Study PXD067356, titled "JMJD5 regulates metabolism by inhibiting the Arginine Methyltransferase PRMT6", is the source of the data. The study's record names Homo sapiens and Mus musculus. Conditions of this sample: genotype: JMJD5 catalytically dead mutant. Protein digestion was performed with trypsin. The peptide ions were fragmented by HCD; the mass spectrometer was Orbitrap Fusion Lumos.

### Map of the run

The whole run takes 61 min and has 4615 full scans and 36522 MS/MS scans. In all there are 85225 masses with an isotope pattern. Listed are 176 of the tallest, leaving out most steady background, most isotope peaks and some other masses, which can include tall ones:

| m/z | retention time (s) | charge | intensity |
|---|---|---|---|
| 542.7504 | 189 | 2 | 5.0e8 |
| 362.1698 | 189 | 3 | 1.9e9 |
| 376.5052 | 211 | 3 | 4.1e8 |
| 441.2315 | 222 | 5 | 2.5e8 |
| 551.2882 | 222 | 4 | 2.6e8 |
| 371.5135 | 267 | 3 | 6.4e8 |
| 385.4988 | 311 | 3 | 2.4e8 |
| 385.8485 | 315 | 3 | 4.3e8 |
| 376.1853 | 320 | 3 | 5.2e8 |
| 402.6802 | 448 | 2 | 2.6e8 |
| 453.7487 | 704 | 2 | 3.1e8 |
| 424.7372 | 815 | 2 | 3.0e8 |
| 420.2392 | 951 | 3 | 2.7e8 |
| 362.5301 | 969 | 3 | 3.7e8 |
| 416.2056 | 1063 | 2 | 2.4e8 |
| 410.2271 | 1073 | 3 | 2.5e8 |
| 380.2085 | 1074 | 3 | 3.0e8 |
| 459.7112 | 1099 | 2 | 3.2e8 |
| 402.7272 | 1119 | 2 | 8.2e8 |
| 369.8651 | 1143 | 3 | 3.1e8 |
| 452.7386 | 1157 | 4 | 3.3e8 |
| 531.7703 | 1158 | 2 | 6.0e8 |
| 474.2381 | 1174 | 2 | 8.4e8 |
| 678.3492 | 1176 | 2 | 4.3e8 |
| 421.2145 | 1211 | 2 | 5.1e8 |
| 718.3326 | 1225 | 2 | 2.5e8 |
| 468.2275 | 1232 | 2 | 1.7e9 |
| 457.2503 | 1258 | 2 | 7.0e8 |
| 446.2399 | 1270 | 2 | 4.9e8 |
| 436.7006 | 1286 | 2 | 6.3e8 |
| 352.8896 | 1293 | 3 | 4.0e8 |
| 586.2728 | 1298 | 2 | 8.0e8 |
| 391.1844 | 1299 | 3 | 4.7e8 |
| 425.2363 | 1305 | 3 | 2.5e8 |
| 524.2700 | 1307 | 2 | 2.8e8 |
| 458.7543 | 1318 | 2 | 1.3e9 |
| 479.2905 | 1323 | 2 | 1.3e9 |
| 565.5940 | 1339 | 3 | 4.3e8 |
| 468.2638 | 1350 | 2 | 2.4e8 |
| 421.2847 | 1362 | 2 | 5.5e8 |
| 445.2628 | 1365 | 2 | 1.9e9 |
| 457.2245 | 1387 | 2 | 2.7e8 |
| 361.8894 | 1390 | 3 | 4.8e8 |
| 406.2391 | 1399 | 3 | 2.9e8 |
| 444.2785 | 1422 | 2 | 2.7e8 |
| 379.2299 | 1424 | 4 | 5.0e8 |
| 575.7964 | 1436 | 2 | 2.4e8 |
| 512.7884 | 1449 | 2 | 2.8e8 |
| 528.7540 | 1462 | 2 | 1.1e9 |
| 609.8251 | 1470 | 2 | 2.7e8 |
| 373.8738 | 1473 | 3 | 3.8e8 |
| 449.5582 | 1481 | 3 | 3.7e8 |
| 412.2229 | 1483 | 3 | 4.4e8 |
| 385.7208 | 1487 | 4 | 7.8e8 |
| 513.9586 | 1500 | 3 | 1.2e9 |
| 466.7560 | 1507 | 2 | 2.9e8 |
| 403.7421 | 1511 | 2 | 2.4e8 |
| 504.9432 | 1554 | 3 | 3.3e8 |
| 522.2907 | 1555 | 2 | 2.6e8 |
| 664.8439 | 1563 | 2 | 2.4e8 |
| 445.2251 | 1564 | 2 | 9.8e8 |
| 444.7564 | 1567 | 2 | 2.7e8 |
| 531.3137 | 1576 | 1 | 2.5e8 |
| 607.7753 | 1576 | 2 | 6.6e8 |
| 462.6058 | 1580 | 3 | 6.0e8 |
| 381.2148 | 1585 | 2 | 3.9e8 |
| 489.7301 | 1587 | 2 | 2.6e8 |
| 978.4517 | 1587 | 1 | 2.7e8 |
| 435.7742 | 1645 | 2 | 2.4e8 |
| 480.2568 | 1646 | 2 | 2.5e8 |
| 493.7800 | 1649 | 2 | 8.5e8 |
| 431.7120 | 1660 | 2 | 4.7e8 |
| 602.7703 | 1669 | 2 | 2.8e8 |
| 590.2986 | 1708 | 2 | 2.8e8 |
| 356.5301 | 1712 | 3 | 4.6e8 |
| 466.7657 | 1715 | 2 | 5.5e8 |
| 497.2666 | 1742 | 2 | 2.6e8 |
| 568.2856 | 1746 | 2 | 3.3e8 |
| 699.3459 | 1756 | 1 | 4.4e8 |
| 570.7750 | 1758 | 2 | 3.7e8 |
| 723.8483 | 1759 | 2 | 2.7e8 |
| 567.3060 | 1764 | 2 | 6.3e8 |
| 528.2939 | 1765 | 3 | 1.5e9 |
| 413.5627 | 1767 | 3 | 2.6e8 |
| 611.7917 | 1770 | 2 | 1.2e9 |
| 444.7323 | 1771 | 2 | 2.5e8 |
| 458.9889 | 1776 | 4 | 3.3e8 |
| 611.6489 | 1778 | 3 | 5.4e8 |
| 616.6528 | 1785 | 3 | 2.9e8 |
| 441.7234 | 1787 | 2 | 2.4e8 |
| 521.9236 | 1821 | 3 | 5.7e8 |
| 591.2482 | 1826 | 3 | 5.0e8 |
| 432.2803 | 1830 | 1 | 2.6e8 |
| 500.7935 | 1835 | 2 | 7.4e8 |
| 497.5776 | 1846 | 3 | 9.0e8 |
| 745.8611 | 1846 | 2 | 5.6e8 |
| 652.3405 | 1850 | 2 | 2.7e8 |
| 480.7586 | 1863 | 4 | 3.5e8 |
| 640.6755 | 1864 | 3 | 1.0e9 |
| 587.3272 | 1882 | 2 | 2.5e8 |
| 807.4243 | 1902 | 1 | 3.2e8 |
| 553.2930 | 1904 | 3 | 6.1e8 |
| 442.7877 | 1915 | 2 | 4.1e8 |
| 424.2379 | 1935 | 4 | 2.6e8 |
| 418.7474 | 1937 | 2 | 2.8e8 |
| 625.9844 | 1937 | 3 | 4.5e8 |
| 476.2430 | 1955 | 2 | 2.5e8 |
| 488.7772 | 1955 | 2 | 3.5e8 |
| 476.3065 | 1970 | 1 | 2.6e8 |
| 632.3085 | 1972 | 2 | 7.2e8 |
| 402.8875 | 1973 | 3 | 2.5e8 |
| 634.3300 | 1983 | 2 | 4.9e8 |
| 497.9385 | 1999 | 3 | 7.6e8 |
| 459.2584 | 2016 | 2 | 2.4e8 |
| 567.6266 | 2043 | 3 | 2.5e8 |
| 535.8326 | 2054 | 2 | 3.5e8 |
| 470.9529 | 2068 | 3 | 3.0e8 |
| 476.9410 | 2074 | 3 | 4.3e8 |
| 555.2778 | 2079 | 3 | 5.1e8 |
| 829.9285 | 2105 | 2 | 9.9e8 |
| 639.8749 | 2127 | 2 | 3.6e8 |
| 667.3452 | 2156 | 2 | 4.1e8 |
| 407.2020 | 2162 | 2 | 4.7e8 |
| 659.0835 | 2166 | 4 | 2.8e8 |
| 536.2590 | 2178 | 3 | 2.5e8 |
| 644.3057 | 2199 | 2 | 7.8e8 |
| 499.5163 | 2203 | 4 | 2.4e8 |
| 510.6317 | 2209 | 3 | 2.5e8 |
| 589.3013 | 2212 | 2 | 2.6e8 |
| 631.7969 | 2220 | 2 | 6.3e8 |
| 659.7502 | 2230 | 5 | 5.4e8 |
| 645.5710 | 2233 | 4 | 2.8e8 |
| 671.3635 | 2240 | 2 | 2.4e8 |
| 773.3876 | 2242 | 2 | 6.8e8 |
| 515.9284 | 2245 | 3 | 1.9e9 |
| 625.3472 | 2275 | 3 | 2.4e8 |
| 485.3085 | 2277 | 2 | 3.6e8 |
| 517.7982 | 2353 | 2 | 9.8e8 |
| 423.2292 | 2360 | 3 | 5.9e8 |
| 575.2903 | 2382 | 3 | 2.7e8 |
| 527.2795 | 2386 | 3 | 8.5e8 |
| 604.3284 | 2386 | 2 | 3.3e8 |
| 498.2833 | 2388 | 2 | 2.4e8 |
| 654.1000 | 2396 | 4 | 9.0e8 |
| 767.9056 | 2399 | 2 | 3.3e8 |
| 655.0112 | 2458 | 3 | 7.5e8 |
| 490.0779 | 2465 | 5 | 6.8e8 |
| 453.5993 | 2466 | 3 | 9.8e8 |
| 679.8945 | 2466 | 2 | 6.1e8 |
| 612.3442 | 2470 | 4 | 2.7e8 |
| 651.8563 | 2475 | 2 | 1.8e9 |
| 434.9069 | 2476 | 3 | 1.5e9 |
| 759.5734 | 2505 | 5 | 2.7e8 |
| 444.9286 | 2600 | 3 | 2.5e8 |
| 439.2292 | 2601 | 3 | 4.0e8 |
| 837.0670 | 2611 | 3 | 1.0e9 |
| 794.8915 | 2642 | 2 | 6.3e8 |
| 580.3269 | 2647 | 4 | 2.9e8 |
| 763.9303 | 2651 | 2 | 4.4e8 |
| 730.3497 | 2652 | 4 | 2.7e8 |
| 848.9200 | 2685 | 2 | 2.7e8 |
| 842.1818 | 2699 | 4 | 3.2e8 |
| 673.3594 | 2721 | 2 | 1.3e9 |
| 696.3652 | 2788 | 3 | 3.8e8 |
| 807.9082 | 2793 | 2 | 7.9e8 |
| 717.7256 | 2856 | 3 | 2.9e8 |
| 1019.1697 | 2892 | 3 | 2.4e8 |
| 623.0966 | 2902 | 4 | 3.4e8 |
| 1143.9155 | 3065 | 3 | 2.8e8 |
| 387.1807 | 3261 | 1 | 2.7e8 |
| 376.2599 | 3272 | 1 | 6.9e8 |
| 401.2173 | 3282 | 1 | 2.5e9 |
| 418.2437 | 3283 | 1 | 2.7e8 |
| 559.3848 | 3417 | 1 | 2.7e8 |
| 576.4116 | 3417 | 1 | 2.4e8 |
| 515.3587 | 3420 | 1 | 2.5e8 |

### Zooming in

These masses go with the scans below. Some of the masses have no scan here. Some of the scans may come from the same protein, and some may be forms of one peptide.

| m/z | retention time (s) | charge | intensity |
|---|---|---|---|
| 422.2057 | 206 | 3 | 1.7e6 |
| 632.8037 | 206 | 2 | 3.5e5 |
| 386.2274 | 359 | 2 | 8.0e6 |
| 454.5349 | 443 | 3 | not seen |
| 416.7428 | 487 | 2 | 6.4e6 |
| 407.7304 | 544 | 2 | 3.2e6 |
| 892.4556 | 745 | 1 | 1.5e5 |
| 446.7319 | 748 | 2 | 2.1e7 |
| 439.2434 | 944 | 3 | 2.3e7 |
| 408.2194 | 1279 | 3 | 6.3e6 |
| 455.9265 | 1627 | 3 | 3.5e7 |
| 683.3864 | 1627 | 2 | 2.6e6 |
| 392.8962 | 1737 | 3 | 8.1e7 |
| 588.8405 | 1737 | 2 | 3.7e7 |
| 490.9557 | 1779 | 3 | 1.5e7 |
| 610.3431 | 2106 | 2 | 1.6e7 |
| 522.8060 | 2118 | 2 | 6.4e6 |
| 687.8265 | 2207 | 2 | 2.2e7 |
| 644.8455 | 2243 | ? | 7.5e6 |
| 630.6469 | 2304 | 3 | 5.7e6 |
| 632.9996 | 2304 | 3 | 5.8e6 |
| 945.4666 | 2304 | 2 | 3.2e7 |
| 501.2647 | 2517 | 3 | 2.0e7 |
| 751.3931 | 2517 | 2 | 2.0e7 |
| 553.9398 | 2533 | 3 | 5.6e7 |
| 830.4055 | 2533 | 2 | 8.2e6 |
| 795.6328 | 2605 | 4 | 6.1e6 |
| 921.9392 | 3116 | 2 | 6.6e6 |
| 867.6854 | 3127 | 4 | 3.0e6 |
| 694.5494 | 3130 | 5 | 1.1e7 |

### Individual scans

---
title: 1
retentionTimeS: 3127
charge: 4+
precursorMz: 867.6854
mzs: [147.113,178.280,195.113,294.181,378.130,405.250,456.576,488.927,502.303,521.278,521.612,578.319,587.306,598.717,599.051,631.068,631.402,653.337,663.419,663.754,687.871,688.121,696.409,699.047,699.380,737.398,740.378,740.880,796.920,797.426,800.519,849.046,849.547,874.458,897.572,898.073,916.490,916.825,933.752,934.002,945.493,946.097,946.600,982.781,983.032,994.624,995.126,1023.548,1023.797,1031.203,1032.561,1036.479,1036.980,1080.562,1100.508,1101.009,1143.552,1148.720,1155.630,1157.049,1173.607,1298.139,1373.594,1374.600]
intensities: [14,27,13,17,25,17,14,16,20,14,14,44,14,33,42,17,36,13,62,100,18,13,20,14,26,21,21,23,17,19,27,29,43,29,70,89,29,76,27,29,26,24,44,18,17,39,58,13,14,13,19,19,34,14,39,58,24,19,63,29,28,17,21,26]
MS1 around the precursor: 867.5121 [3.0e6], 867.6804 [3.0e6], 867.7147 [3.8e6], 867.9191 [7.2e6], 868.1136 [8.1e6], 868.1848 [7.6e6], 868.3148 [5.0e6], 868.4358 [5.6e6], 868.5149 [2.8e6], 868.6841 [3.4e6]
Fragment ions: 916.825 y24^3+ isotope; 1155.630 y10; 1101.009 b19^2+ isotope; 578.319 y10^2+; 1100.508 b19^2+; 1036.980 b18^2+ isotope; 1157.049 b20^2+; 874.458 y7; 916.490 y24^3+; 945.493 y8; 1374.600 b12 isotope; 699.380 y18^3+ isotope; 378.130 b3; 737.398 y6; 1373.594 b12; 1036.479 b18^2+; 294.181 y2; 147.113 y1; 699.047 y18^3+; 521.278 y9-NH3^2+; 653.337 PGLRND internal
Peptide candidates: {"DDFLDDPGLRNDTRNMPVQLPLAHSGWLFK": "90%"}
Source protein: DNA-directed RNA polymerase III subunit RPC4 (POLR3D, P05423)

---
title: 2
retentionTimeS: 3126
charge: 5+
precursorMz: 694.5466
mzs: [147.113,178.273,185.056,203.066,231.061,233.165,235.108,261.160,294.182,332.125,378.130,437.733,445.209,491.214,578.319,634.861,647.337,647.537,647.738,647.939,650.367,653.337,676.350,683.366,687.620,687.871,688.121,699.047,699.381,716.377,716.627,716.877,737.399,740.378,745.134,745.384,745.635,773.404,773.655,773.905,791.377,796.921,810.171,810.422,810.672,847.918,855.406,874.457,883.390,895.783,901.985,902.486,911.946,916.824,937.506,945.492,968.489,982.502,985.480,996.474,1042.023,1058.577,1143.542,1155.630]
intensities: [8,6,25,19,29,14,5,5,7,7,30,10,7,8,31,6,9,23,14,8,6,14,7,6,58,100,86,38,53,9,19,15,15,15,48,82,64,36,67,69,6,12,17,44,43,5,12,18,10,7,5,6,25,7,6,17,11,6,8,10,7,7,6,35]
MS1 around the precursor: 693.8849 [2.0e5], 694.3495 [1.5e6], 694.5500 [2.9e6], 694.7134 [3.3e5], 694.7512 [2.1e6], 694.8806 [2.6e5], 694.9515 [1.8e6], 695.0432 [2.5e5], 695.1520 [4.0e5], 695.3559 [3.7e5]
Fragment ions: 699.381 y18^3+; 1155.630 y10; 578.319 y10^2+; 378.130 b3; 231.061 b2; 203.066 a2; 874.457 y7; 945.492 y8; 737.399 y6; 653.337 PGLRND internal; 437.733 y7^2+; 147.113 y1; 491.214 b4; 294.182 y2; 1058.577 y9; 916.824 y24^3+; 634.861 y11^2+; 650.367 y5
Peptide candidates: {"DDFLDDPGLRNDTR[Deamidated]NMPVQLPLAHSGWLFK": "30%", "DDFLDDPGLR[Deamidated]NDTRNMPVQLPLAHSGWLFK": "30%", "DDFLDDPGLRNDTRNMPVQ[Deamidated]LPLAHSGWLFK": "10%", "DDFLDDPGLRNDTRN[Deamidated]MPVQLPLAHSGWLFK": "10%", "another sequence or form": "20%"}
Localization is not certain.
Source protein: DNA-directed RNA polymerase III subunit RPC4 (POLR3D, P05423), if the peptide is right

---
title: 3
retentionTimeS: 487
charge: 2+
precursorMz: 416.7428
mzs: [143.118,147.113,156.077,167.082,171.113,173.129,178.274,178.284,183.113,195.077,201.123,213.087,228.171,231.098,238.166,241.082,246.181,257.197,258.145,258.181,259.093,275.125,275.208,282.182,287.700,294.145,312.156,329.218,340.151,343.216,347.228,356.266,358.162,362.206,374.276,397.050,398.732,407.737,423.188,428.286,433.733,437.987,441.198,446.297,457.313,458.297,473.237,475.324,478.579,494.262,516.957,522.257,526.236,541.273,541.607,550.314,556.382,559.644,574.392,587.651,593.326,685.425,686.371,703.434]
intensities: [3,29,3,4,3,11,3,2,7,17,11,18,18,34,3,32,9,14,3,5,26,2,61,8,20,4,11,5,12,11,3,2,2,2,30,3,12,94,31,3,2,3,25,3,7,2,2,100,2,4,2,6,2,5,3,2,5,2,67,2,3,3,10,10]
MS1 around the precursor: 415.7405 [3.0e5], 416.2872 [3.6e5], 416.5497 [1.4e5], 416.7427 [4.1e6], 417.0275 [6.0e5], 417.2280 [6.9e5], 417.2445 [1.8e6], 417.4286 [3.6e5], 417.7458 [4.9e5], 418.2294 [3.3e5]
Fragment ions: 475.324 y4; 407.737 prec-H2O^2+; 574.392 y5; 275.208 y2; 231.098 a2; 241.082 b2-H2O; 374.276 y3; 147.113 y1; 259.093 b2; 441.198 b4-H2O; 287.700 y5^2+; 228.171 VK internal; 257.197 y2-H2O; 340.151 b3-H2O; 201.123 VT internal; 173.129 VT-CO internal; 343.216 y6-H2O^2+; 703.434 y6; 686.371 b6; 183.113 VT-H2O internal; 457.313 y4-H2O; 258.181 y2-NH3; 556.382 y5-H2O; 329.218 TVK internal; 238.166 y4^2+; 428.286 VTVK internal; 685.425 y6-H2O; 358.162 b3; 356.266 y3-H2O; 458.297 y4-NH3
Peptide candidates: {"EEVTVKK": "99%"}
Source protein: DNA-directed RNA polymerase III subunit RPC4 (POLR3D, P05423)

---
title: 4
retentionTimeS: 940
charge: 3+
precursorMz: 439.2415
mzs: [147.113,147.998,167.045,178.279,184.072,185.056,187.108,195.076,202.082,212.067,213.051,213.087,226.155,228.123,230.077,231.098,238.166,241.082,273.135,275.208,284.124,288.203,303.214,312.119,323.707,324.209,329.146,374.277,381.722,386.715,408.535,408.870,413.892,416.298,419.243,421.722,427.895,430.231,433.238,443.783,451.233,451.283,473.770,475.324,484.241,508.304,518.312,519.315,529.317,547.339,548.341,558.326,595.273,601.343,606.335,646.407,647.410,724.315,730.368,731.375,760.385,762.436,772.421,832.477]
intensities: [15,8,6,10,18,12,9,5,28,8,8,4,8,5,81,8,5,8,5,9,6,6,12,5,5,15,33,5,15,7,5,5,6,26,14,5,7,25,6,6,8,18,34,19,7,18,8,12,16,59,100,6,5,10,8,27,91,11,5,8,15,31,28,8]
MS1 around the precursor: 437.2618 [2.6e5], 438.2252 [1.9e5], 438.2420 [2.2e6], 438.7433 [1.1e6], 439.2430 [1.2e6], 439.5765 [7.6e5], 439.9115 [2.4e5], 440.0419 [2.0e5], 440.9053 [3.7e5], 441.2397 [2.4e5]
Compared with scan 3, this peptide measures about 483.23 Da heavier. Recurring here: that scan's y1, y2, y3, y4 and y4^2+. Moved by the same mass, divided by the ion's charge: that scan's y5^2+ to 529.317 (y9^2+ here).
Fragment ions: 475.324 y4; 529.317 y9^2+; 147.113 y1; 724.315 b6-H2O; 275.208 y2; 832.477 y7; 231.098 a2; 241.082 b2-H2O; 484.241 b4; 433.238 prec-H2O^3+; 595.273 b5-H2O; 374.277 y3; 238.166 y4^2+
Peptide candidates: {"EEPKEEVTVKK": "90%"}
Source protein: DNA-directed RNA polymerase III subunit RPC4 (POLR3D, P05423)
Another precursor seems to contribute: NDVMIRK [z=2] - 230.077 b2; 303.214 y2; 329.146 b3; 416.298 y3; 547.339 y4; 646.407 y5

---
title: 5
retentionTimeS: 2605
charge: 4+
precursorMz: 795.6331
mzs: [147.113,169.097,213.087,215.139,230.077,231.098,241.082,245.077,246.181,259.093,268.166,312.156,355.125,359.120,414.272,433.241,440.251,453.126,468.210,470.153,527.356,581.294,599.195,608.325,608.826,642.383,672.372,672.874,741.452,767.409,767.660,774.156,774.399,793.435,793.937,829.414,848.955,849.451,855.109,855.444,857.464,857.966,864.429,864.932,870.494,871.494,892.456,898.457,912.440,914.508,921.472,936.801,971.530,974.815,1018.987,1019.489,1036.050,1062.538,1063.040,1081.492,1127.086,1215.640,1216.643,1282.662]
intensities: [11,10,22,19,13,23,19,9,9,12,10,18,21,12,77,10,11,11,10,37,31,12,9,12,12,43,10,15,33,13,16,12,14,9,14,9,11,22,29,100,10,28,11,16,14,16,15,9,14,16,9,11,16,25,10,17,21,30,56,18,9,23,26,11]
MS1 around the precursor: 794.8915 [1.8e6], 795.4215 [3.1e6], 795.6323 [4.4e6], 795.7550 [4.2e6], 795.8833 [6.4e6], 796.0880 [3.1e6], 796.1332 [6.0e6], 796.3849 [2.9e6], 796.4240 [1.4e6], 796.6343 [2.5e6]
Fragment ions: 414.272 y4; 1063.040 y19^2+ isotope; 642.383 y6; 470.153 b4-H2O; 741.452 y7; 527.356 y5; 1062.538 y19^2+; 855.109 y23^3+; 231.098 a2; 355.125 b3-H2O; 241.082 b2-H2O; 1081.492 b19-NH3^2+; 312.156 PDV internal; 864.932 y16^2+ isotope; 870.494 y8; 259.093 b2; 359.120 END internal; 440.251 PDVK internal; 147.113 y1; 864.429 y16^2+; 268.166 PAV internal; 599.195 b5-H2O; 246.181 y2
Peptide candidates: {"EENDEPDVKPWLAGPKEEDMEVDIPAVK": "90%"}
Source protein: DNA-directed RNA polymerase III subunit RPC4 (POLR3D, P05423)

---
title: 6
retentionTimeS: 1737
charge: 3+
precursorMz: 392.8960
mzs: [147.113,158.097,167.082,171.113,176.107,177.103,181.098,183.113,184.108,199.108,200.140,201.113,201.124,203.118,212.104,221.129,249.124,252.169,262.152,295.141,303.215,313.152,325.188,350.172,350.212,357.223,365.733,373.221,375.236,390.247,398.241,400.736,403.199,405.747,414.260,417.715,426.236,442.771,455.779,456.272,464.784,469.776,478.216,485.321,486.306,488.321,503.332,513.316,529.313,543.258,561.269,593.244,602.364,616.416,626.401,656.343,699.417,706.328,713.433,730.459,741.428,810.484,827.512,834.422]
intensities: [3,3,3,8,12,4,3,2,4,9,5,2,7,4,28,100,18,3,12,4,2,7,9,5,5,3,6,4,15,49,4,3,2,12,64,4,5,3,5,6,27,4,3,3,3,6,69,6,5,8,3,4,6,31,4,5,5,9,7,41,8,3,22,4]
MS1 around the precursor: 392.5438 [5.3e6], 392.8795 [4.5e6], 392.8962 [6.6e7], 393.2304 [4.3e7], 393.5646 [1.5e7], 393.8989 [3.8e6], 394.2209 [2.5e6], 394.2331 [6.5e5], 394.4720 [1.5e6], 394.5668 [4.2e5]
Fragment ions: 221.129 a2; 503.332 y4; 414.260 y7^2+; 390.247 y3; 730.459 y6; 616.416 y5; 212.104 PN internal; 464.784 y8^2+; 827.512 y7; 249.124 b2; 405.747 y7-NH3^2+; 325.188 PNI internal; 199.108 TP internal; 543.258 b5-H2O; 171.113 TP-CO internal; 713.433 y6-NH3; 201.124 IS internal; 313.152 TPN internal; 456.272 y8-NH3^2+; 365.733 y6^2+; 529.313 y9-H2O^2+; 656.343 b6-H2O; 455.779 y8-H2O^2+; 350.172 b3; 426.236 TPNI internal; 295.141 TPN-H2O internal; 184.108 PN-CO internal; 373.221 y3-NH3; 357.223 y6-NH3^2+; 252.169 y4^2+; 810.484 y7-NH3; 486.306 y4-NH3; 561.269 b5; 147.113 y1; 485.321 y4-H2O; 181.098 TP-H2O internal; 183.113 IS-H2O internal; 303.215 y2
Peptide candidates: {"TFTPNIISRK": "99%"}
Source protein: DNA-directed RNA polymerase III subunit RPC4 (POLR3D, P05423)

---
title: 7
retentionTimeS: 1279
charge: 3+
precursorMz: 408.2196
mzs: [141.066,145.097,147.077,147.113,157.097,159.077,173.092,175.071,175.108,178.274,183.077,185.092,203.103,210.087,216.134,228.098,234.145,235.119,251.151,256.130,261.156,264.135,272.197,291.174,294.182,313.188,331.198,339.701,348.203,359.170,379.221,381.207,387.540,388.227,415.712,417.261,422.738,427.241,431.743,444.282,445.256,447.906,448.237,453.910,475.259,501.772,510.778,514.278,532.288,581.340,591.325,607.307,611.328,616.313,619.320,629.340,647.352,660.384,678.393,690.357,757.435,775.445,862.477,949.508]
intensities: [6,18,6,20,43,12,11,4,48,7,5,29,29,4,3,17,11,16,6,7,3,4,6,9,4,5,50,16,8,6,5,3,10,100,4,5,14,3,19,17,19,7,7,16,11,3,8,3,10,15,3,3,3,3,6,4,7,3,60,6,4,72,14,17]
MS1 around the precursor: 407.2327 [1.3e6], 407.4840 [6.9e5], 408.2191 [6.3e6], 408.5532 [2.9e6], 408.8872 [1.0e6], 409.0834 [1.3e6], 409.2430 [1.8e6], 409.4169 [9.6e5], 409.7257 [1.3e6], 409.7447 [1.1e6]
Fragment ions: 388.227 y7^2+; 775.445 y7; 678.393 y6; 331.198 y3; 175.108 a2; 157.097 y3-H2O^2+; 203.103 b2; 185.092 b2-H2O; 147.113 y1; 445.256 PPHL internal; 431.743 y8^2+; 145.097 TA-CO internal; 444.282 y4; 949.508 y9; 339.701 y6^2+; 235.119 PH internal; 581.340 y5; 422.738 y8-H2O^2+; 862.477 y8; 159.077 AS internal; 234.145 y2; 475.259 y9^2+; 173.092 TA internal; 532.288 PHLPS internal; 291.174 y5^2+; 510.778 y10^2+; 348.203 PHL internal; 256.130 b3-H2O; 147.077 SS-CO internal; 251.151 HL internal; 141.066 AS-H2O internal; 379.221 y7-H2O^2+; 313.188 y3-H2O; 629.340 PPHLPS internal; 175.071 SS internal; 757.435 y7-H2O; 501.772 y10-H2O^2+; 660.384 y6-H2O; 216.134 y2-H2O
Peptide candidates: {"TTASSPPHLPSK": "99%"}
Source protein: Probable ubiquitin carboxyl-terminal hydrolase MINDY-4 (MINDY4, Q4G0A6)

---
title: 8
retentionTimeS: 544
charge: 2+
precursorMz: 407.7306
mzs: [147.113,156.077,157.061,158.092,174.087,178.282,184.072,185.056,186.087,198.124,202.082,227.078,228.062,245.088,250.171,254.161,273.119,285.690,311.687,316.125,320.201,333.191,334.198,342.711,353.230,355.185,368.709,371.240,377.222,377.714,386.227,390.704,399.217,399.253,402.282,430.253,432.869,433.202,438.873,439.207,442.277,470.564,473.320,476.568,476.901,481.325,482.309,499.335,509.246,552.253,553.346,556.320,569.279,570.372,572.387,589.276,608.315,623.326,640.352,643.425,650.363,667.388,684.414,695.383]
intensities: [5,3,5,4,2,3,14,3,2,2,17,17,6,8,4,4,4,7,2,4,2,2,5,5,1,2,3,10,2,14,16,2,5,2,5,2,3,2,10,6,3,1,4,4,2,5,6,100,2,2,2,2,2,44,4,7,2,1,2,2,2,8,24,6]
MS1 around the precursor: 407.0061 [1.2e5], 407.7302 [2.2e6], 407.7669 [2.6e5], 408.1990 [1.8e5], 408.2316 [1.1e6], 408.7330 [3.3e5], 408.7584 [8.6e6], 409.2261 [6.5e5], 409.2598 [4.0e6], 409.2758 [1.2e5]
Fragment ions: 499.335 y4; 570.372 y5; 684.414 y6; 227.078 b2-H2O; 245.088 b2; 667.388 y6-NH3; 285.690 y5^2+; 482.309 y4-NH3; 228.062 b2-NH3; 399.217 prec-NH3^2+; 342.711 y6^2+; 402.282 y3; 481.325 y4-H2O; 147.113 y1; 334.198 y6-NH3^2+; 254.161 PR internal; 316.125 b3; 250.171 y4^2+; 158.092 NA-CO internal; 553.346 y5-NH3; 186.087 NA internal; 569.279 b5; 552.253 b5-NH3; 353.230 PRV internal
Peptide candidates: {"[Carbamyl]-SNAPRVK": "85%", "another sequence or form": "15%"}
Source protein: Glutamate dehydrogenase 1, mitochondrial (GLUD1, P00367) (or a close relative)

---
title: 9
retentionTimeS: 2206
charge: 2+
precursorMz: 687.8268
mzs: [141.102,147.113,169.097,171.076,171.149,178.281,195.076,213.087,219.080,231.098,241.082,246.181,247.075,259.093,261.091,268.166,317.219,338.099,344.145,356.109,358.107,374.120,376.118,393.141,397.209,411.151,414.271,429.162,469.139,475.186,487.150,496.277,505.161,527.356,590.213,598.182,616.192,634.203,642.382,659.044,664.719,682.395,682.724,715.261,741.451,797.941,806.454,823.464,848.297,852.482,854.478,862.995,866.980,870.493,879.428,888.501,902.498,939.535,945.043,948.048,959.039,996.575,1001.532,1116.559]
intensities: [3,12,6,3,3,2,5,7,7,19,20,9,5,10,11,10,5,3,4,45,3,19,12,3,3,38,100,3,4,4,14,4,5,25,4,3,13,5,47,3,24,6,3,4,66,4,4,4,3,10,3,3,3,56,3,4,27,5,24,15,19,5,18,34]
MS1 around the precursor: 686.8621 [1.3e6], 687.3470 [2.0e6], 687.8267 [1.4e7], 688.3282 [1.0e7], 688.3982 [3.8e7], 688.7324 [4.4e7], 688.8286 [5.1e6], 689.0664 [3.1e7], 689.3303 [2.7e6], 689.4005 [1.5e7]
Relative to scan 5, the neutral mass is about 1804.86 Da lighter. The peaks in common include that scan's b2, y1, y2, y4, y5, y6, y7 and y8.
Fragment ions: 414.271 y4; 741.451 y7; 870.493 y8; 642.382 y6; 356.109 b3-H2O; 1116.559 y10; 527.356 y5; 241.082 b2-H2O; 231.098 a2; 374.120 b3; 1001.532 y9; 487.150 b4-H2O; 616.192 b5-H2O; 147.113 y1; 376.118 EDM internal; 261.091 ME internal; 268.166 PAV internal; 852.482 y8-H2O; 259.093 b2; 246.181 y2; 219.080 DM-CO internal; 169.097 PA internal; 634.203 b5; 317.219 y3; 247.075 DM internal; 505.161 b4; 475.186 DMEV internal; 344.145 EVD internal; 715.261 b6-H2O; 141.102 PA-CO internal; 397.209 DIPA internal; 848.297 b7; 358.107 EDM-H2O internal
Peptide candidates: {"EEDMEVDIPAVK": "99%"}
Source protein: DNA-directed RNA polymerase III subunit RPC4 (POLR3D, P05423)

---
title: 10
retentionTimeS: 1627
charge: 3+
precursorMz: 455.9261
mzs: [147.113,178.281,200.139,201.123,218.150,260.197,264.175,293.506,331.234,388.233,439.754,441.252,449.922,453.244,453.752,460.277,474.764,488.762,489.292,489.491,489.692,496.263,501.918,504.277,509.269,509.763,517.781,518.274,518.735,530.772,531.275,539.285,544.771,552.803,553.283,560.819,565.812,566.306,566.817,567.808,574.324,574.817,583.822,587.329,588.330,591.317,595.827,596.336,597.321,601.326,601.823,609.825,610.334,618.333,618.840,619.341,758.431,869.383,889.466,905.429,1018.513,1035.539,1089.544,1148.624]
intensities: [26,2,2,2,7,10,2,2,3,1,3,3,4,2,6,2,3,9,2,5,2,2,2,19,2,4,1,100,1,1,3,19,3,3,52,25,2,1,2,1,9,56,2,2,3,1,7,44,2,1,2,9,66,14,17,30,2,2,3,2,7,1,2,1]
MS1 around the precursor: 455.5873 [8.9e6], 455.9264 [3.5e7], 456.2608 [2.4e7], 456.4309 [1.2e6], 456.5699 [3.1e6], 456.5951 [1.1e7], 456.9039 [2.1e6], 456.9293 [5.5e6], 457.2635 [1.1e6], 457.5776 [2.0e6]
Fragment ions: 518.274 b8^2+; 610.334 b10^2+; 574.817 b9^2+; 147.113 y1; 618.840 y10-NH3^2+ isotope; 618.333 y10-NH3^2+; 1018.513 b8-NH3; 218.150 y2; 453.752 b7^2+; 509.763 b8-NH3^2+; 449.922 prec-H2O^3+; 331.234 y3; 889.466 b7-NH3; 509.269 b8-H2O^2+; 264.175 b4^2+; 758.431 b6-NH3; 460.277 y4; 200.139 y2-H2O; 601.823 b10-NH3^2+; 201.123 y2-NH3; 565.812 b9-H2O^2+; 601.326 b10-H2O^2+; 567.808 y9-NH3^2+; 1035.539 b8; 388.233 b6^2+; 566.306 b9-NH3^2+; 591.317 y5; 1148.624 b9
Peptide candidates: {"ITRRFTMELAK": "99%"}
Source protein: Glutamate dehydrogenase 1, mitochondrial (GLUD1, P00367) (or a close relative)

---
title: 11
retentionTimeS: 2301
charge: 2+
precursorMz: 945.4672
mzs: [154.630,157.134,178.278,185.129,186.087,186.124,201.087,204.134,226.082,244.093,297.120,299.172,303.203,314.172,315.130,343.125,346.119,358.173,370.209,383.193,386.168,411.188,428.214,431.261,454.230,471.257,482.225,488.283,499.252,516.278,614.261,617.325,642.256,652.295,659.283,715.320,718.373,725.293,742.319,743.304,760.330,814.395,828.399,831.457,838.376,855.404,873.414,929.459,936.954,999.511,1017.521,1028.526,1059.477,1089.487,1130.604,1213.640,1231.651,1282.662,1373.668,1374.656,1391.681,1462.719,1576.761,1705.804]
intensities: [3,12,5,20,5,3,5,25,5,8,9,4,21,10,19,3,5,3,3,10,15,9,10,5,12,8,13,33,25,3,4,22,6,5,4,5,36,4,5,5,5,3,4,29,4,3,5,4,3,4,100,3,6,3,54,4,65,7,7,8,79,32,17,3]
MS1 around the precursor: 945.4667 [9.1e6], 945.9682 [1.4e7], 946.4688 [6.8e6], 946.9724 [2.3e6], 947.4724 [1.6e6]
Fragment ions: 1017.521 y10; 1391.681 y13; 1231.651 y12; 1130.604 y11; 718.373 y7; 488.283 y5; 1462.719 y14; 831.457 y8; 499.252 b5; 204.134 y2; 617.325 y6; 303.203 y3; 185.129 b2; 315.130 AEN internal; 1576.761 y15; 386.168 AENA internal; 482.225 b5-NH3; 157.134 a2; 428.214 b4; 314.172 b3; 297.120 AEN-H2O internal; 411.188 b4-NH3; 1374.656 y13-NH3; 471.257 y5-NH3; 244.093 EN internal; 1373.668 y13-H2O; 1059.477 b10; 642.256 b6-NH3; 226.082 EN-H2O internal; 431.261 y4; 742.319 b7-H2O; 186.087 NA internal; 743.304 b7-NH3; 760.330 b7; 873.414 b8; 346.119 NAC[Carbamidomethyl] internal; 201.087 AE internal; 999.511 y10-H2O; 659.283 b6; 929.459 y9-NH3; 1213.640 y12-H2O; 1705.804 y16; 855.404 b8-H2O; 186.124 y2-H2O; 936.954 prec-NH3^2+
Peptide candidates: {"LAENAC[Carbamidomethyl]TLADLTEGQVGK": "99%"}
Source protein: DNA-directed RNA polymerase III subunit RPC4 (POLR3D, P05423)

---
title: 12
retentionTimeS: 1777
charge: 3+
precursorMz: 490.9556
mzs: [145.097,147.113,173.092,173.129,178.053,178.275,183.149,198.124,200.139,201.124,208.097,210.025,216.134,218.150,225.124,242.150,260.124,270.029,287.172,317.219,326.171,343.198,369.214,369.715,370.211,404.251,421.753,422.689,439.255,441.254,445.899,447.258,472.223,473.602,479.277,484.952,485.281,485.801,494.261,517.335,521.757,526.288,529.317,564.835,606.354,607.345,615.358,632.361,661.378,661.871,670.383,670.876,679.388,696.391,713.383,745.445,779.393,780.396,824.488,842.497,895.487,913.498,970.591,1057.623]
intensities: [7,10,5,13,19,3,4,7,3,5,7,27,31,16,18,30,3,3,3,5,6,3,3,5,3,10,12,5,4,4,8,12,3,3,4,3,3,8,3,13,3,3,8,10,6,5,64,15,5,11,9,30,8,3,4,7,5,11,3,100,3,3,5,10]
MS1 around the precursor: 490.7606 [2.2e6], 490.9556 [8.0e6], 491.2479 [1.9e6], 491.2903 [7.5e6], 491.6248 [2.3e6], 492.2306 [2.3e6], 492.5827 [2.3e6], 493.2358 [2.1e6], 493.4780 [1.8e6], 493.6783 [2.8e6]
Fragment ions: 842.497 y8; 615.358 y12^2+; 216.134 SK internal; 242.150 b2; 670.876 y13-NH3^2+; 225.124 b2-NH3; 218.150 y2; 632.361 y6; 517.335 y5; 421.753 y8^2+; 404.251 y4; 147.113 y1; 1057.623 y10; 564.835 y11^2+; 670.383 y13-H2O^2+; 485.801 y9^2+; 529.317 y10^2+; 679.388 y13^2+; 745.445 y7; 198.124 SK-H2O internal; 145.097 TA-CO internal; 326.171 b3-NH3; 606.354 y12-H2O^2+; 173.092 TA internal; 201.124 y2-NH3; 317.219 y3; 970.591 y9; 439.255 PIDL internal; 485.281 prec-NH3^3+; 343.198 b3; 824.488 y8-H2O; 200.139 y2-H2O; 526.288 PIDLS internal; 260.124 TAS internal; 287.172 ASK internal; 484.952 prec-H2O^3+
Peptide candidates: {"LQTASKPIDLSVAK": "99%"}
Source protein: Probable ubiquitin carboxyl-terminal hydrolase MINDY-4 (MINDY4, Q4G0A6)

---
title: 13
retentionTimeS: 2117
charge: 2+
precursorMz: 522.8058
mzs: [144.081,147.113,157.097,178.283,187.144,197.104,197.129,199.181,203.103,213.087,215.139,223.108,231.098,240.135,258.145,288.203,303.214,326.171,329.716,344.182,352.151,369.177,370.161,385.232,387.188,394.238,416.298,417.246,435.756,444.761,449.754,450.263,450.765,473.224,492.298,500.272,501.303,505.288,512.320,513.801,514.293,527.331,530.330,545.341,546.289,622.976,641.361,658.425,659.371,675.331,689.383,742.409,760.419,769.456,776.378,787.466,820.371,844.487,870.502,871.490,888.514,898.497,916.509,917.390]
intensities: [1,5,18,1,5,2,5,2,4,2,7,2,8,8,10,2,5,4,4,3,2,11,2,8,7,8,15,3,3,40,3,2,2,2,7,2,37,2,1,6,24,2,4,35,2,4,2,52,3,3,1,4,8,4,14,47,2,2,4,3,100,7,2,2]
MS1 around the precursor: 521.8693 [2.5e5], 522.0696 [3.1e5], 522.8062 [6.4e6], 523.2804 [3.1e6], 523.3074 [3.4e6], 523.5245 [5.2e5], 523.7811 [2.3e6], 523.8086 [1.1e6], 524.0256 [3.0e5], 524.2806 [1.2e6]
Fragment ions: 658.425 y5; 787.466 y6; 545.341 y4; 514.293 prec-NH3^2+; 416.298 y3; 369.177 b3-H2O; 258.145 b2; 240.135 b2-H2O; 385.232 y6-H2O^2+; 394.238 y6^2+; 387.188 b3; 898.497 b7; 513.801 prec-H2O^2+; 147.113 y1; 870.502 a7; 769.456 y6-H2O; 329.716 y5^2+; 449.754 b7^2+; 500.272 b4; 916.509 y7; 527.331 y4-H2O; 370.161 b3-NH3; 512.320 LERL internal
Peptide candidates: {"KEELERLK": "95%"}
Source protein: Nucleolar MIF4G domain-containing protein 1 (NOM1, Q5C9Z4) (or a close relative)

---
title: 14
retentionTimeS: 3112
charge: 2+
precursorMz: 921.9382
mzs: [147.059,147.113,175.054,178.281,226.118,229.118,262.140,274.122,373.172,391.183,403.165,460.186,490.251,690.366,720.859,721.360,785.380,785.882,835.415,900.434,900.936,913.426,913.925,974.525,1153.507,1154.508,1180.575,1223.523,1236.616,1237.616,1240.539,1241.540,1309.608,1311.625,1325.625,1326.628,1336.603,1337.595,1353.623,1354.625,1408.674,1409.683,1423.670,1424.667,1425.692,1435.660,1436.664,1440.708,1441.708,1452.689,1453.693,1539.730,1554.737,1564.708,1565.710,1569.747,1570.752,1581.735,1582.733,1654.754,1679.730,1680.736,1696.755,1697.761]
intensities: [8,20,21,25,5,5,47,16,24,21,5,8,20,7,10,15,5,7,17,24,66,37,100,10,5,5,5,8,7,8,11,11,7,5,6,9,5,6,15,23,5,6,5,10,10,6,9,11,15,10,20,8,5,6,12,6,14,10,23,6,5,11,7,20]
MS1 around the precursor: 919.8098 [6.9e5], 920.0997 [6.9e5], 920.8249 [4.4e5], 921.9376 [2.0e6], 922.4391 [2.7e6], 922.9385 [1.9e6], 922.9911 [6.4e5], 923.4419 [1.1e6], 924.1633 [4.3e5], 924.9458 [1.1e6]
Fragment ions: 262.140 y2; 913.426 prec-NH3^2+; 373.172 y3-H2O; 1354.625 b12 isotope; 175.054 b1; 391.183 y3; 147.113 y1; 490.251 y4; 274.122 b2; 721.360 y13^2+ isotope; 1353.623 b12; 1441.708 y13 isotope; 1241.540 b11 isotope; 1240.539 b11; 1440.708 y13; 974.525 y9; 720.859 y13^2+; 1581.735 b14; 1452.689 b13; 1326.628 a12 isotope; 1436.664 b13-NH3 isotope; 460.186 b4; 147.059 a1; 1237.616 y11 isotope; 1223.523 b11-NH3; 785.882 y14^2+ isotope; 1236.616 y11; 1696.755 b15; 690.366 y6; 1569.747 y14; 1325.625 a12; 1435.660 b13-NH3; 1337.595 b12-NH3 isotope; 1564.708 b14-NH3; 785.380 y14^2+; 1154.508 b10 isotope; 229.118 VE internal; 1336.603 b12-NH3; 403.165 b3; 1679.730 b15-NH3; 1153.507 b10
Peptide candidates: {"[Carbamyl]-MVEGFFDRGASIVEDK": "85%", "another sequence or form": "15%"}
Source protein: Glutamate dehydrogenase 1, mitochondrial (GLUD1, P00367) (or a close relative)

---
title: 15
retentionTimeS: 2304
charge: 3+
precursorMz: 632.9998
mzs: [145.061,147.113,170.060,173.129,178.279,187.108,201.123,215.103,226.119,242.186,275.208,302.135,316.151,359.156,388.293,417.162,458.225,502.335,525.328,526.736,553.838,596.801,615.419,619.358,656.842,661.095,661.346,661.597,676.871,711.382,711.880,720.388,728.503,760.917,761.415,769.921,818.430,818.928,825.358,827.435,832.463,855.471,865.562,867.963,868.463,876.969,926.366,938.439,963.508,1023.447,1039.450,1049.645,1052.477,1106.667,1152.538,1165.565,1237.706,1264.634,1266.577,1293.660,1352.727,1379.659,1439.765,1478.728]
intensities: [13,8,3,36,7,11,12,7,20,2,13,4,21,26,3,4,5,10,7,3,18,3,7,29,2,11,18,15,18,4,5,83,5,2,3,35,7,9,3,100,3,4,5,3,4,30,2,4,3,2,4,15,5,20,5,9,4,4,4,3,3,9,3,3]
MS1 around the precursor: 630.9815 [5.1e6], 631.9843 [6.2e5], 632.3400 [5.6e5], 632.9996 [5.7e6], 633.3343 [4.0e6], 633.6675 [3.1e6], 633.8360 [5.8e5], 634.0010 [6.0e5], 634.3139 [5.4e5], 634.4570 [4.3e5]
Fragment ions: 827.435 y15^2+; 720.388 y13^2+; 769.921 y14^2+; 876.969 y16^2+; 619.358 y11^2+; 359.156 b3; 1106.667 y10; 226.119 b2-H2O; 553.838 y10^2+; 676.871 y12^2+; 1049.645 y9; 145.061 b1; 275.208 y2; 187.108 VS internal; 502.335 y4; 818.928 y15-NH3^2+; 147.113 y1; 818.430 y15-H2O^2+; 615.419 y5; 215.103 VD internal; 525.328 y9^2+; 728.503 y6; 865.562 y7; 458.225 b4; 711.880 y13-NH3^2+; 417.162 DVSD internal; 1237.706 y11; 711.382 y13-H2O^2+; 302.135 DVS internal; 868.463 y16-NH3^2+; 1439.765 y13; 388.293 y3; 761.415 y14-NH3^2+; 867.963 y16-H2O^2+; 1352.727 y12; 760.917 y14-H2O^2+; 242.186 IK internal
Peptide candidates: {"[Carbamyl]-TVDVSDMGPSHIINIKK": "90%"}
Source protein: DNA-directed RNA polymerase III subunit RPC4 (POLR3D, P05423)

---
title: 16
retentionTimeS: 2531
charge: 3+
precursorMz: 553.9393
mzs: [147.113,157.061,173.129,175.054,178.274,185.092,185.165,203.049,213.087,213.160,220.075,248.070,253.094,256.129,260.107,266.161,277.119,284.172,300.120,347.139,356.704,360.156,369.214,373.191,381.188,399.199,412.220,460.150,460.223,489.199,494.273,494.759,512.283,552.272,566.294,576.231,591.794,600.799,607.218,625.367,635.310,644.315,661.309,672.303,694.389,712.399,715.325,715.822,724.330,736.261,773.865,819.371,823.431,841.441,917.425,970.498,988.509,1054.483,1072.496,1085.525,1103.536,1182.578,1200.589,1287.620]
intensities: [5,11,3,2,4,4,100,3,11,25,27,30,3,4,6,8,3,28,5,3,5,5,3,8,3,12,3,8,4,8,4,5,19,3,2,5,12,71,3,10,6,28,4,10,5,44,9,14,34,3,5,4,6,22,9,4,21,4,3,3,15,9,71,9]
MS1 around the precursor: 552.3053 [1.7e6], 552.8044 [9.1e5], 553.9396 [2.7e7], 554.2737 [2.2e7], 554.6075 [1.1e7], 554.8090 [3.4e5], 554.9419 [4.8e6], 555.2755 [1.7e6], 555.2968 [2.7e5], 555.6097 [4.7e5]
Fragment ions: 185.165 a2; 600.799 y10^2+; 1200.589 y10; 712.399 y6; 724.330 y12^2+; 248.070 C[Carbamidomethyl]S internal; 644.315 y11^2+; 284.172 y2; 220.075 C[Carbamidomethyl]S-CO internal; 213.160 b2; 841.441 y7; 988.509 y8; 512.283 y4; 1103.536 y9; 715.822 y12-NH3^2+; 399.199 y3; 591.794 y10-H2O^2+; 213.087 PD internal; 625.367 y5; 672.303 b6; 1287.620 y11; 1182.578 y10-H2O; 715.325 y12-H2O^2+; 460.150 C[Carbamidomethyl]SPD internal; 373.191 b3; 489.199 PDFE internal; 266.161 y2-H2O; 635.310 y11-H2O^2+; 823.431 y7-H2O; 260.107 VC[Carbamidomethyl] internal; 773.865 y13^2+; 694.389 y6-H2O; 300.120 SPD internal; 147.113 y1; 576.231 PDFES internal; 356.704 y6^2+; 360.156 PDF internal; 494.759 y8^2+; 460.223 b4; 819.371 b7; 494.273 y4-H2O; 185.092 SP internal; 970.498 y8-H2O; 277.119 FE internal; 552.272 y9^2+; 381.188 y3-H2O; 347.139 VC[Carbamidomethyl]S internal; 412.220 y7-H2O^2+; 253.094 DH internal; 1085.525 y9-H2O
Peptide candidates: {"LVC[Carbamidomethyl]SPDFESLLDHK": "99%"}
Source protein: DNA-directed RNA polymerase III subunit RPC4 (POLR3D, P05423)

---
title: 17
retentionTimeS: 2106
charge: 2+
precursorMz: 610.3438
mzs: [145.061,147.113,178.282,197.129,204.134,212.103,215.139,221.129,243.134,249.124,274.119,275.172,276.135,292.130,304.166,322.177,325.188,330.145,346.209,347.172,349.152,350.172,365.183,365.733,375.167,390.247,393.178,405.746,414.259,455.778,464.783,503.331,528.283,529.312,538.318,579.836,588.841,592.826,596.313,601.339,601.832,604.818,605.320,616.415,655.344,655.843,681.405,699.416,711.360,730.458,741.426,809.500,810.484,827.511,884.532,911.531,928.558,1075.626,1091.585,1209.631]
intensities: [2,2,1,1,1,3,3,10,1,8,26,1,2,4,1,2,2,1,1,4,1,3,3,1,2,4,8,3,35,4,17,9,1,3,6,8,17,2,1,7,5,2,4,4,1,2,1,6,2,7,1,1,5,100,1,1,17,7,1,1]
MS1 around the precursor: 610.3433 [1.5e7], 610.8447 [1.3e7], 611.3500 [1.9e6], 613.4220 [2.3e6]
Against scan 6, the neutral mass is about 43.01 Da heavier. The peaks in common include that scan's y3, y4, y5, y6, y6^2+, y7, y7^2+ and y8^2+. Moved by the same mass: scan 6's b2 to 292.130, b3 to 393.178.
Fragment ions: 827.511 y7; 414.259 y7^2+; 274.119 b2-H2O; 464.783 y8^2+; 928.558 y8; 221.129 FT-CO internal; 503.331 y4; 393.178 b3; 249.124 FT internal; 601.339 prec-H2O^2+; 730.458 y6; 1075.626 y9; 538.318 y9^2+; 601.832 prec-NH3^2+; 810.484 y7-NH3; 390.247 y3; 616.415 y5; 455.778 y8-H2O^2+; 292.130 b2; 365.183 a3; 529.312 y9-H2O^2+; 212.103 PN internal; 405.746 y7-NH3^2+; 325.188 PNI internal; 145.061 b1; 147.113 y1; 375.167 b3-H2O; 681.405 PNIISR internal; 809.500 y7-H2O; 528.283 b9-H2O^2+; 911.531 y8-NH3; 365.733 y6^2+
Peptide candidates: {"[Carbamyl]-TFTPNIISRK": "90%"}
Source protein: DNA-directed RNA polymerase III subunit RPC4 (POLR3D, P05423)

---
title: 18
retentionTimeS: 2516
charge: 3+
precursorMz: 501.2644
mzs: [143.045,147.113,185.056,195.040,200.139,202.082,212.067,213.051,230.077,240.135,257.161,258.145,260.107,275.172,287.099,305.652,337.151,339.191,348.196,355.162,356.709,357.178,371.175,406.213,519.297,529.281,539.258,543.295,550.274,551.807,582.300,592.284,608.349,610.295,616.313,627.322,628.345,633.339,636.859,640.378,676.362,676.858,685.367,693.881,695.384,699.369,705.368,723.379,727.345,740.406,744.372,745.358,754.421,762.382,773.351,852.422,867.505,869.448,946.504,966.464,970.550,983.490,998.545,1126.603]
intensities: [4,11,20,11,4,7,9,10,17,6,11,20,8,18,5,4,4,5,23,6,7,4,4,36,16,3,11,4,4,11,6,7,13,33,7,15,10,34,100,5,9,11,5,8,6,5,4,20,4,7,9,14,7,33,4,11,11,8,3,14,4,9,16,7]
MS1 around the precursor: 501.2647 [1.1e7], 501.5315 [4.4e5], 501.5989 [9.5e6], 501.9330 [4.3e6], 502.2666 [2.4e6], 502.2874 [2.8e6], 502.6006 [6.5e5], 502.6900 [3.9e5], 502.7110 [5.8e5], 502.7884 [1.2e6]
Fragment ions: 636.859 y11^2+; 406.213 y3; 633.339 y5; 762.382 y6; 610.295 b6-NH3; 258.145 y2-NH3; 723.379 b7-NH3; 275.172 y2; 230.077 b2; 519.297 y4; 627.322 b6; 745.358 y6-NH3; 966.464 b9-NH3; 608.349 y10^2+; 257.161 y2-H2O; 147.113 y1; 551.807 y9^2+; 852.422 b8-NH3; 539.258 b5-NH3; 628.345 y11-NH3^2+; 213.051 b2-NH3; 744.372 y6-H2O; 212.067 b2-H2O; 983.490 b9; 260.107 MQ internal; 869.448 b8; 693.881 y12^2+; 202.082 a2; 616.313 y5-NH3; 740.406 b7; 685.367 y12-NH3^2+; 287.099 b3; 543.295 y9-NH3^2+; 305.652 b6-NH3^2+; 357.178 IEN internal; 946.504 y8
Peptide candidates: {"DNGLRAIENLMQK": "99%"}
Source protein: Zinc-regulated GTPase metalloprotein activator 1B (ZNG1B, Q8IUF1) (or a close relative)

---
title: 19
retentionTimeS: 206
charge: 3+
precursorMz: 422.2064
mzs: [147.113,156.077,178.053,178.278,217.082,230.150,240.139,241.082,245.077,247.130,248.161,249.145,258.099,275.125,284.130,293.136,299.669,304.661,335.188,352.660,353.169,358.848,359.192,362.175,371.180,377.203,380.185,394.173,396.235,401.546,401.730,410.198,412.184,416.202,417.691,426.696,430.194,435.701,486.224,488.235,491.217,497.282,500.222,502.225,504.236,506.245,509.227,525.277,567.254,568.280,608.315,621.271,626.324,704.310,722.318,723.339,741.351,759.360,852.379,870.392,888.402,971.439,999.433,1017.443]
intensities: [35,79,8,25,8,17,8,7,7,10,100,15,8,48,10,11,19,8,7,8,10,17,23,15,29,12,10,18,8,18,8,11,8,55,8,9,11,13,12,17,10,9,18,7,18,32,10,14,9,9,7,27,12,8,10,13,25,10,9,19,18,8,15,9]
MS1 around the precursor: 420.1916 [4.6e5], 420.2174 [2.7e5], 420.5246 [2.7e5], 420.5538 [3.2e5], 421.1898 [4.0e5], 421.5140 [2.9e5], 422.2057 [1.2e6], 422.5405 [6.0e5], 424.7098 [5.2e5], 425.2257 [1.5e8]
Fragment ions: 248.161 y2; 416.202 prec-H2O^3+; 147.113 y1; 506.245 y4; 371.180 b6-H2O^2+; 621.271 y5; 741.351 b6-H2O; 359.192 y3-H2O; 870.392 b7-H2O; 500.222 b8-H2O^2+; 504.236 y8^2+; 888.402 b7; 488.235 y4-H2O; 230.150 a2; 999.433 b8-H2O; 525.277 b4-H2O; 435.701 b7-H2O^2+; 626.324 b5-H2O; 377.203 y3; 722.318 y6; 380.185 b6^2+; 509.227 b8^2+; 759.360 b6; 568.280 y9^2+; 1017.443 b8; 704.310 y6-H2O; 396.235 b3-H2O; 217.082 TD internal; 352.660 y6-H2O^2+; 502.225 RETD internal; 245.077 DE internal
Peptide candidates: {"EKRETDEETK": "99%"}
Source protein: DNA-directed RNA polymerase III subunit RPC4 (POLR3D, P05423)

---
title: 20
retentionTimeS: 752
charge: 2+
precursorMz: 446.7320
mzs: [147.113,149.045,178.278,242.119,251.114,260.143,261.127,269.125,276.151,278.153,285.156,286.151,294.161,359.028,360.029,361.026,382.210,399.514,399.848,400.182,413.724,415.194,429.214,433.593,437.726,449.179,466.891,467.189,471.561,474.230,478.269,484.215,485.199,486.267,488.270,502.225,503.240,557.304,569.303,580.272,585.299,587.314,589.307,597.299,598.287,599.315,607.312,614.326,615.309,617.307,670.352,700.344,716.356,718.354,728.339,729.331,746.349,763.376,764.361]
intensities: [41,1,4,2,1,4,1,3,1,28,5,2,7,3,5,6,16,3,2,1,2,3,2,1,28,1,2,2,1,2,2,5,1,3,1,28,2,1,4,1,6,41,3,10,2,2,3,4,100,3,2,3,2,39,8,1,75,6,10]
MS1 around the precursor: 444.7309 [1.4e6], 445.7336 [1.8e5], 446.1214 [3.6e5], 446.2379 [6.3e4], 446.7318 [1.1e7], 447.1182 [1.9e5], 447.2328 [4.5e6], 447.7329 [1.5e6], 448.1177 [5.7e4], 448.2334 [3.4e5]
Fragment ions: 615.309 b5; 746.349 b6; 587.314 a5; 147.113 y1; 718.354 a6; 278.153 y2; 502.225 b4; 437.726 prec-H2O^2+; 382.210 y6^2+; 597.299 b5-H2O; 728.339 b6-H2O; 484.215 b4-H2O; 260.143 y2-H2O; 607.312 y5; 415.194 b3; 589.307 y5-H2O; 486.267 RESI internal; 269.125 b2-NH3; 286.151 b2; 478.269 y4; 474.230 a4; 598.287 b5-NH3; 261.127 y2-NH3; 485.199 b4-NH3
Peptide candidates: {"ERESIMK": "99%"}
Source protein: Eukaryotic initiation factor 4A-III (EIF4A3, P38919)

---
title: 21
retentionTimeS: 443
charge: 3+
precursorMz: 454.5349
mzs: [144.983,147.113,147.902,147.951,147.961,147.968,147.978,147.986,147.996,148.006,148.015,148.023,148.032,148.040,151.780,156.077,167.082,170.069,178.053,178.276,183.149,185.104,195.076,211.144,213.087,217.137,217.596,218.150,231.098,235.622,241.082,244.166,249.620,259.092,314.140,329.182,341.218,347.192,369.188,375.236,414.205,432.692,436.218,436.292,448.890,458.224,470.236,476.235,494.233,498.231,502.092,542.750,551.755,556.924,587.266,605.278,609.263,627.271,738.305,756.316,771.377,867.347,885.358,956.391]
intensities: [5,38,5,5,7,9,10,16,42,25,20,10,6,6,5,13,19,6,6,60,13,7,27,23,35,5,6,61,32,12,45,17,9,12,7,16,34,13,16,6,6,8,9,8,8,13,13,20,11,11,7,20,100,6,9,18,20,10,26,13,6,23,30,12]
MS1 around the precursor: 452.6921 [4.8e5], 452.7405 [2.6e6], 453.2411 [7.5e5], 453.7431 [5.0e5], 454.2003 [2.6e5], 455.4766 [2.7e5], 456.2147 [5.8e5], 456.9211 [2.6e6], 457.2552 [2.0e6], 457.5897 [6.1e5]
Fragment ions: 551.755 y9^2+; 218.150 y2; 241.082 b2-H2O; 147.113 y1; 231.098 a2; 885.358 b7; 738.305 b6-H2O; 867.347 b7-H2O; 609.263 b5-H2O; 476.235 y4; 542.750 y9-H2O^2+; 605.278 y5; 369.188 PRD internal; 329.182 y3-H2O; 458.224 y4-H2O; 347.192 y3; 756.316 b6; 259.092 b2; 498.231 EPRD internal; 494.233 b4-H2O; 627.271 b5; 587.266 y5-H2O; 314.140 b5^2+
Peptide candidates: {"EEPRDEEEEAK via the M+1 peak": "99%"}
Source protein: DNA-directed RNA polymerase III subunit RPC4 (POLR3D, P05423)

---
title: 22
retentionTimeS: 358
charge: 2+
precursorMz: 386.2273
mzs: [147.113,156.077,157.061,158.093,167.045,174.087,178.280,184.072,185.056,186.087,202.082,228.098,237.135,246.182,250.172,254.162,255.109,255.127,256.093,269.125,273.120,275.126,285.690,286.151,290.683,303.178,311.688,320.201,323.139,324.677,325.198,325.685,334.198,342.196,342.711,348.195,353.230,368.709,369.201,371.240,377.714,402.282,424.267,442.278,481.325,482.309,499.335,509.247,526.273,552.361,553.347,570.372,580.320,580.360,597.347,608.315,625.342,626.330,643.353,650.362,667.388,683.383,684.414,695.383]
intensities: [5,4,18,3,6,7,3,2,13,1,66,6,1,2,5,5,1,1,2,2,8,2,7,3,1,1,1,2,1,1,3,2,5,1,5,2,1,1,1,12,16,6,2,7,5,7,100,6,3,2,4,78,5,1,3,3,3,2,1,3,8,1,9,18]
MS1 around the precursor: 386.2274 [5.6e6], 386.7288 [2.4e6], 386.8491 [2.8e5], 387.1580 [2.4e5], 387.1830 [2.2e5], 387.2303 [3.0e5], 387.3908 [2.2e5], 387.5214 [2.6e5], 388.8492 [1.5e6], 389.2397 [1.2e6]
Relative to scan 8, the neutral mass is about 43.01 Da lighter. Recurring here: scan 8's y1, y3, y4, y4^2+, y5, y5^2+, y6 and y6^2+. Shifted by that mass: scan 8's b2 to 202.082, b3 to 273.120, b5 to 526.273.
Fragment ions: 499.335 y4; 570.372 y5; 202.082 b2; 377.714 prec-NH3^2+; 185.056 b2-NH3; 684.414 y6; 667.388 y6-NH3; 273.120 b3; 482.309 y4-NH3; 174.087 a2; 285.690 y5^2+; 509.247 b5-NH3; 402.282 y3; 254.162 PR internal; 334.198 y6-NH3^2+; 147.113 y1; 342.711 y6^2+; 250.172 y4^2+; 481.325 y4-H2O; 553.347 y5-NH3; 158.093 NA-CO internal; 325.198 APR internal; 526.273 b5; 608.315 b6-NH3; 625.342 b6; 597.347 a6; 256.093 b3-NH3; 184.072 b2-H2O; 424.267 APRV internal; 246.182 y2; 186.087 NA internal; 255.127 b5-NH3^2+; 353.230 PRV internal; 255.109 b3-H2O
Peptide candidates: {"SNAPRVK": "99%"}
Source protein: Glutamate dehydrogenase 1, mitochondrial (GLUD1, P00367) (or a close relative)

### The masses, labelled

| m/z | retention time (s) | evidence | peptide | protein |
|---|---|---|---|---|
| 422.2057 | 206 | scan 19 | EKRETDEETK | POLR3D |
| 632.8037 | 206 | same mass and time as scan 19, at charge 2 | EKRETDEETK | POLR3D |
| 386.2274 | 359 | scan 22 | SNAPRVK | GLUD1 (or a close relative) |
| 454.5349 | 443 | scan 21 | EEPRDEEEEAK via the M+1 peak | POLR3D |
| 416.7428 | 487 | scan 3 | EEVTVKK | POLR3D |
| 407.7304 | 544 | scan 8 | [Carbamyl]-SNAPRVK | GLUD1 (or a close relative) |
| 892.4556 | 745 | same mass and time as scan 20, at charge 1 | ERESIMK | EIF4A3 |
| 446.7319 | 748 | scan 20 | ERESIMK | EIF4A3 |
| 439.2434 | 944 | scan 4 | EEPKEEVTVKK | POLR3D |
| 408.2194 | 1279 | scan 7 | TTASSPPHLPSK | MINDY4 |
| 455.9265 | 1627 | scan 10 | ITRRFTMELAK | GLUD1 (or a close relative) |
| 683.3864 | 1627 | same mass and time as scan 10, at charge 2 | ITRRFTMELAK | GLUD1 (or a close relative) |
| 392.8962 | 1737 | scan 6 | TFTPNIISRK | POLR3D |
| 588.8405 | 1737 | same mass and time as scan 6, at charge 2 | TFTPNIISRK | POLR3D |
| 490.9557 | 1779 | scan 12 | LQTASKPIDLSVAK | MINDY4 |
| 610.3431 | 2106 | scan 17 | [Carbamyl]-TFTPNIISRK | POLR3D |
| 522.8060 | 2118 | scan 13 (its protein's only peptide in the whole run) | KEELERLK | NOM1 (or a close relative) (rests on one peptide) |
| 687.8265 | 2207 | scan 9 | EEDMEVDIPAVK | POLR3D |
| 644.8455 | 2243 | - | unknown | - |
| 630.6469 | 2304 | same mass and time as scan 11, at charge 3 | LAENAC[Carbamidomethyl]TLADLTEGQVGK | POLR3D |
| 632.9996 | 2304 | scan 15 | [Carbamyl]-TVDVSDMGPSHIINIKK | POLR3D |
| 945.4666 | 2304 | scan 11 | LAENAC[Carbamidomethyl]TLADLTEGQVGK | POLR3D |
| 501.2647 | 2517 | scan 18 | DNGLRAIENLMQK | ZNG1B (or a close relative) |
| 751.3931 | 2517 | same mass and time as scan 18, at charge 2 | DNGLRAIENLMQK | ZNG1B (or a close relative) |
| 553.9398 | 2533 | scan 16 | LVC[Carbamidomethyl]SPDFESLLDHK | POLR3D |
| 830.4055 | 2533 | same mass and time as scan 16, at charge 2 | LVC[Carbamidomethyl]SPDFESLLDHK | POLR3D |
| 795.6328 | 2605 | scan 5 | EENDEPDVKPWLAGPKEEDMEVDIPAVK | POLR3D |
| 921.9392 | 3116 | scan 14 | [Carbamyl]-MVEGFFDRGASIVEDK | GLUD1 (or a close relative) |
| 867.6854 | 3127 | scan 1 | DDFLDDPGLRNDTRNMPVQLPLAHSGWLFK | POLR3D |
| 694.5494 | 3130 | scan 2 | DDFLDDPGLRNDTR[Deamidated]NMPVQLPLAHSGWLFK (only a guess) | POLR3D, if the peptide is right |

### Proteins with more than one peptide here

- Scans 1, 3, 4, 5, 6, 9, 11, 15, 16, 17, 19 and 21: 11 peptides of DNA-directed RNA polymerase III subunit RPC4 (POLR3D, P05423). These scans cover residues 57-66, 69-79, 126-152, 161-218, 221-231, 311-328 and 383-396 of its 398 residues. Scan 2 may belong here too.
- Scans 7 and 12: 2 peptides of Probable ubiquitin carboxyl-terminal hydrolase MINDY-4 (MINDY4, Q4G0A6). These scans cover residues 285-296 and 400-413 of its 757 residues.
- Scans 8, 10, 14 and 22: 3 peptides of Glutamate dehydrogenase 1, mitochondrial (GLUD1, P00367). These scans cover residues 69-84, 201-211 and 391-397 of its 558 residues. Each could also come from a close relative.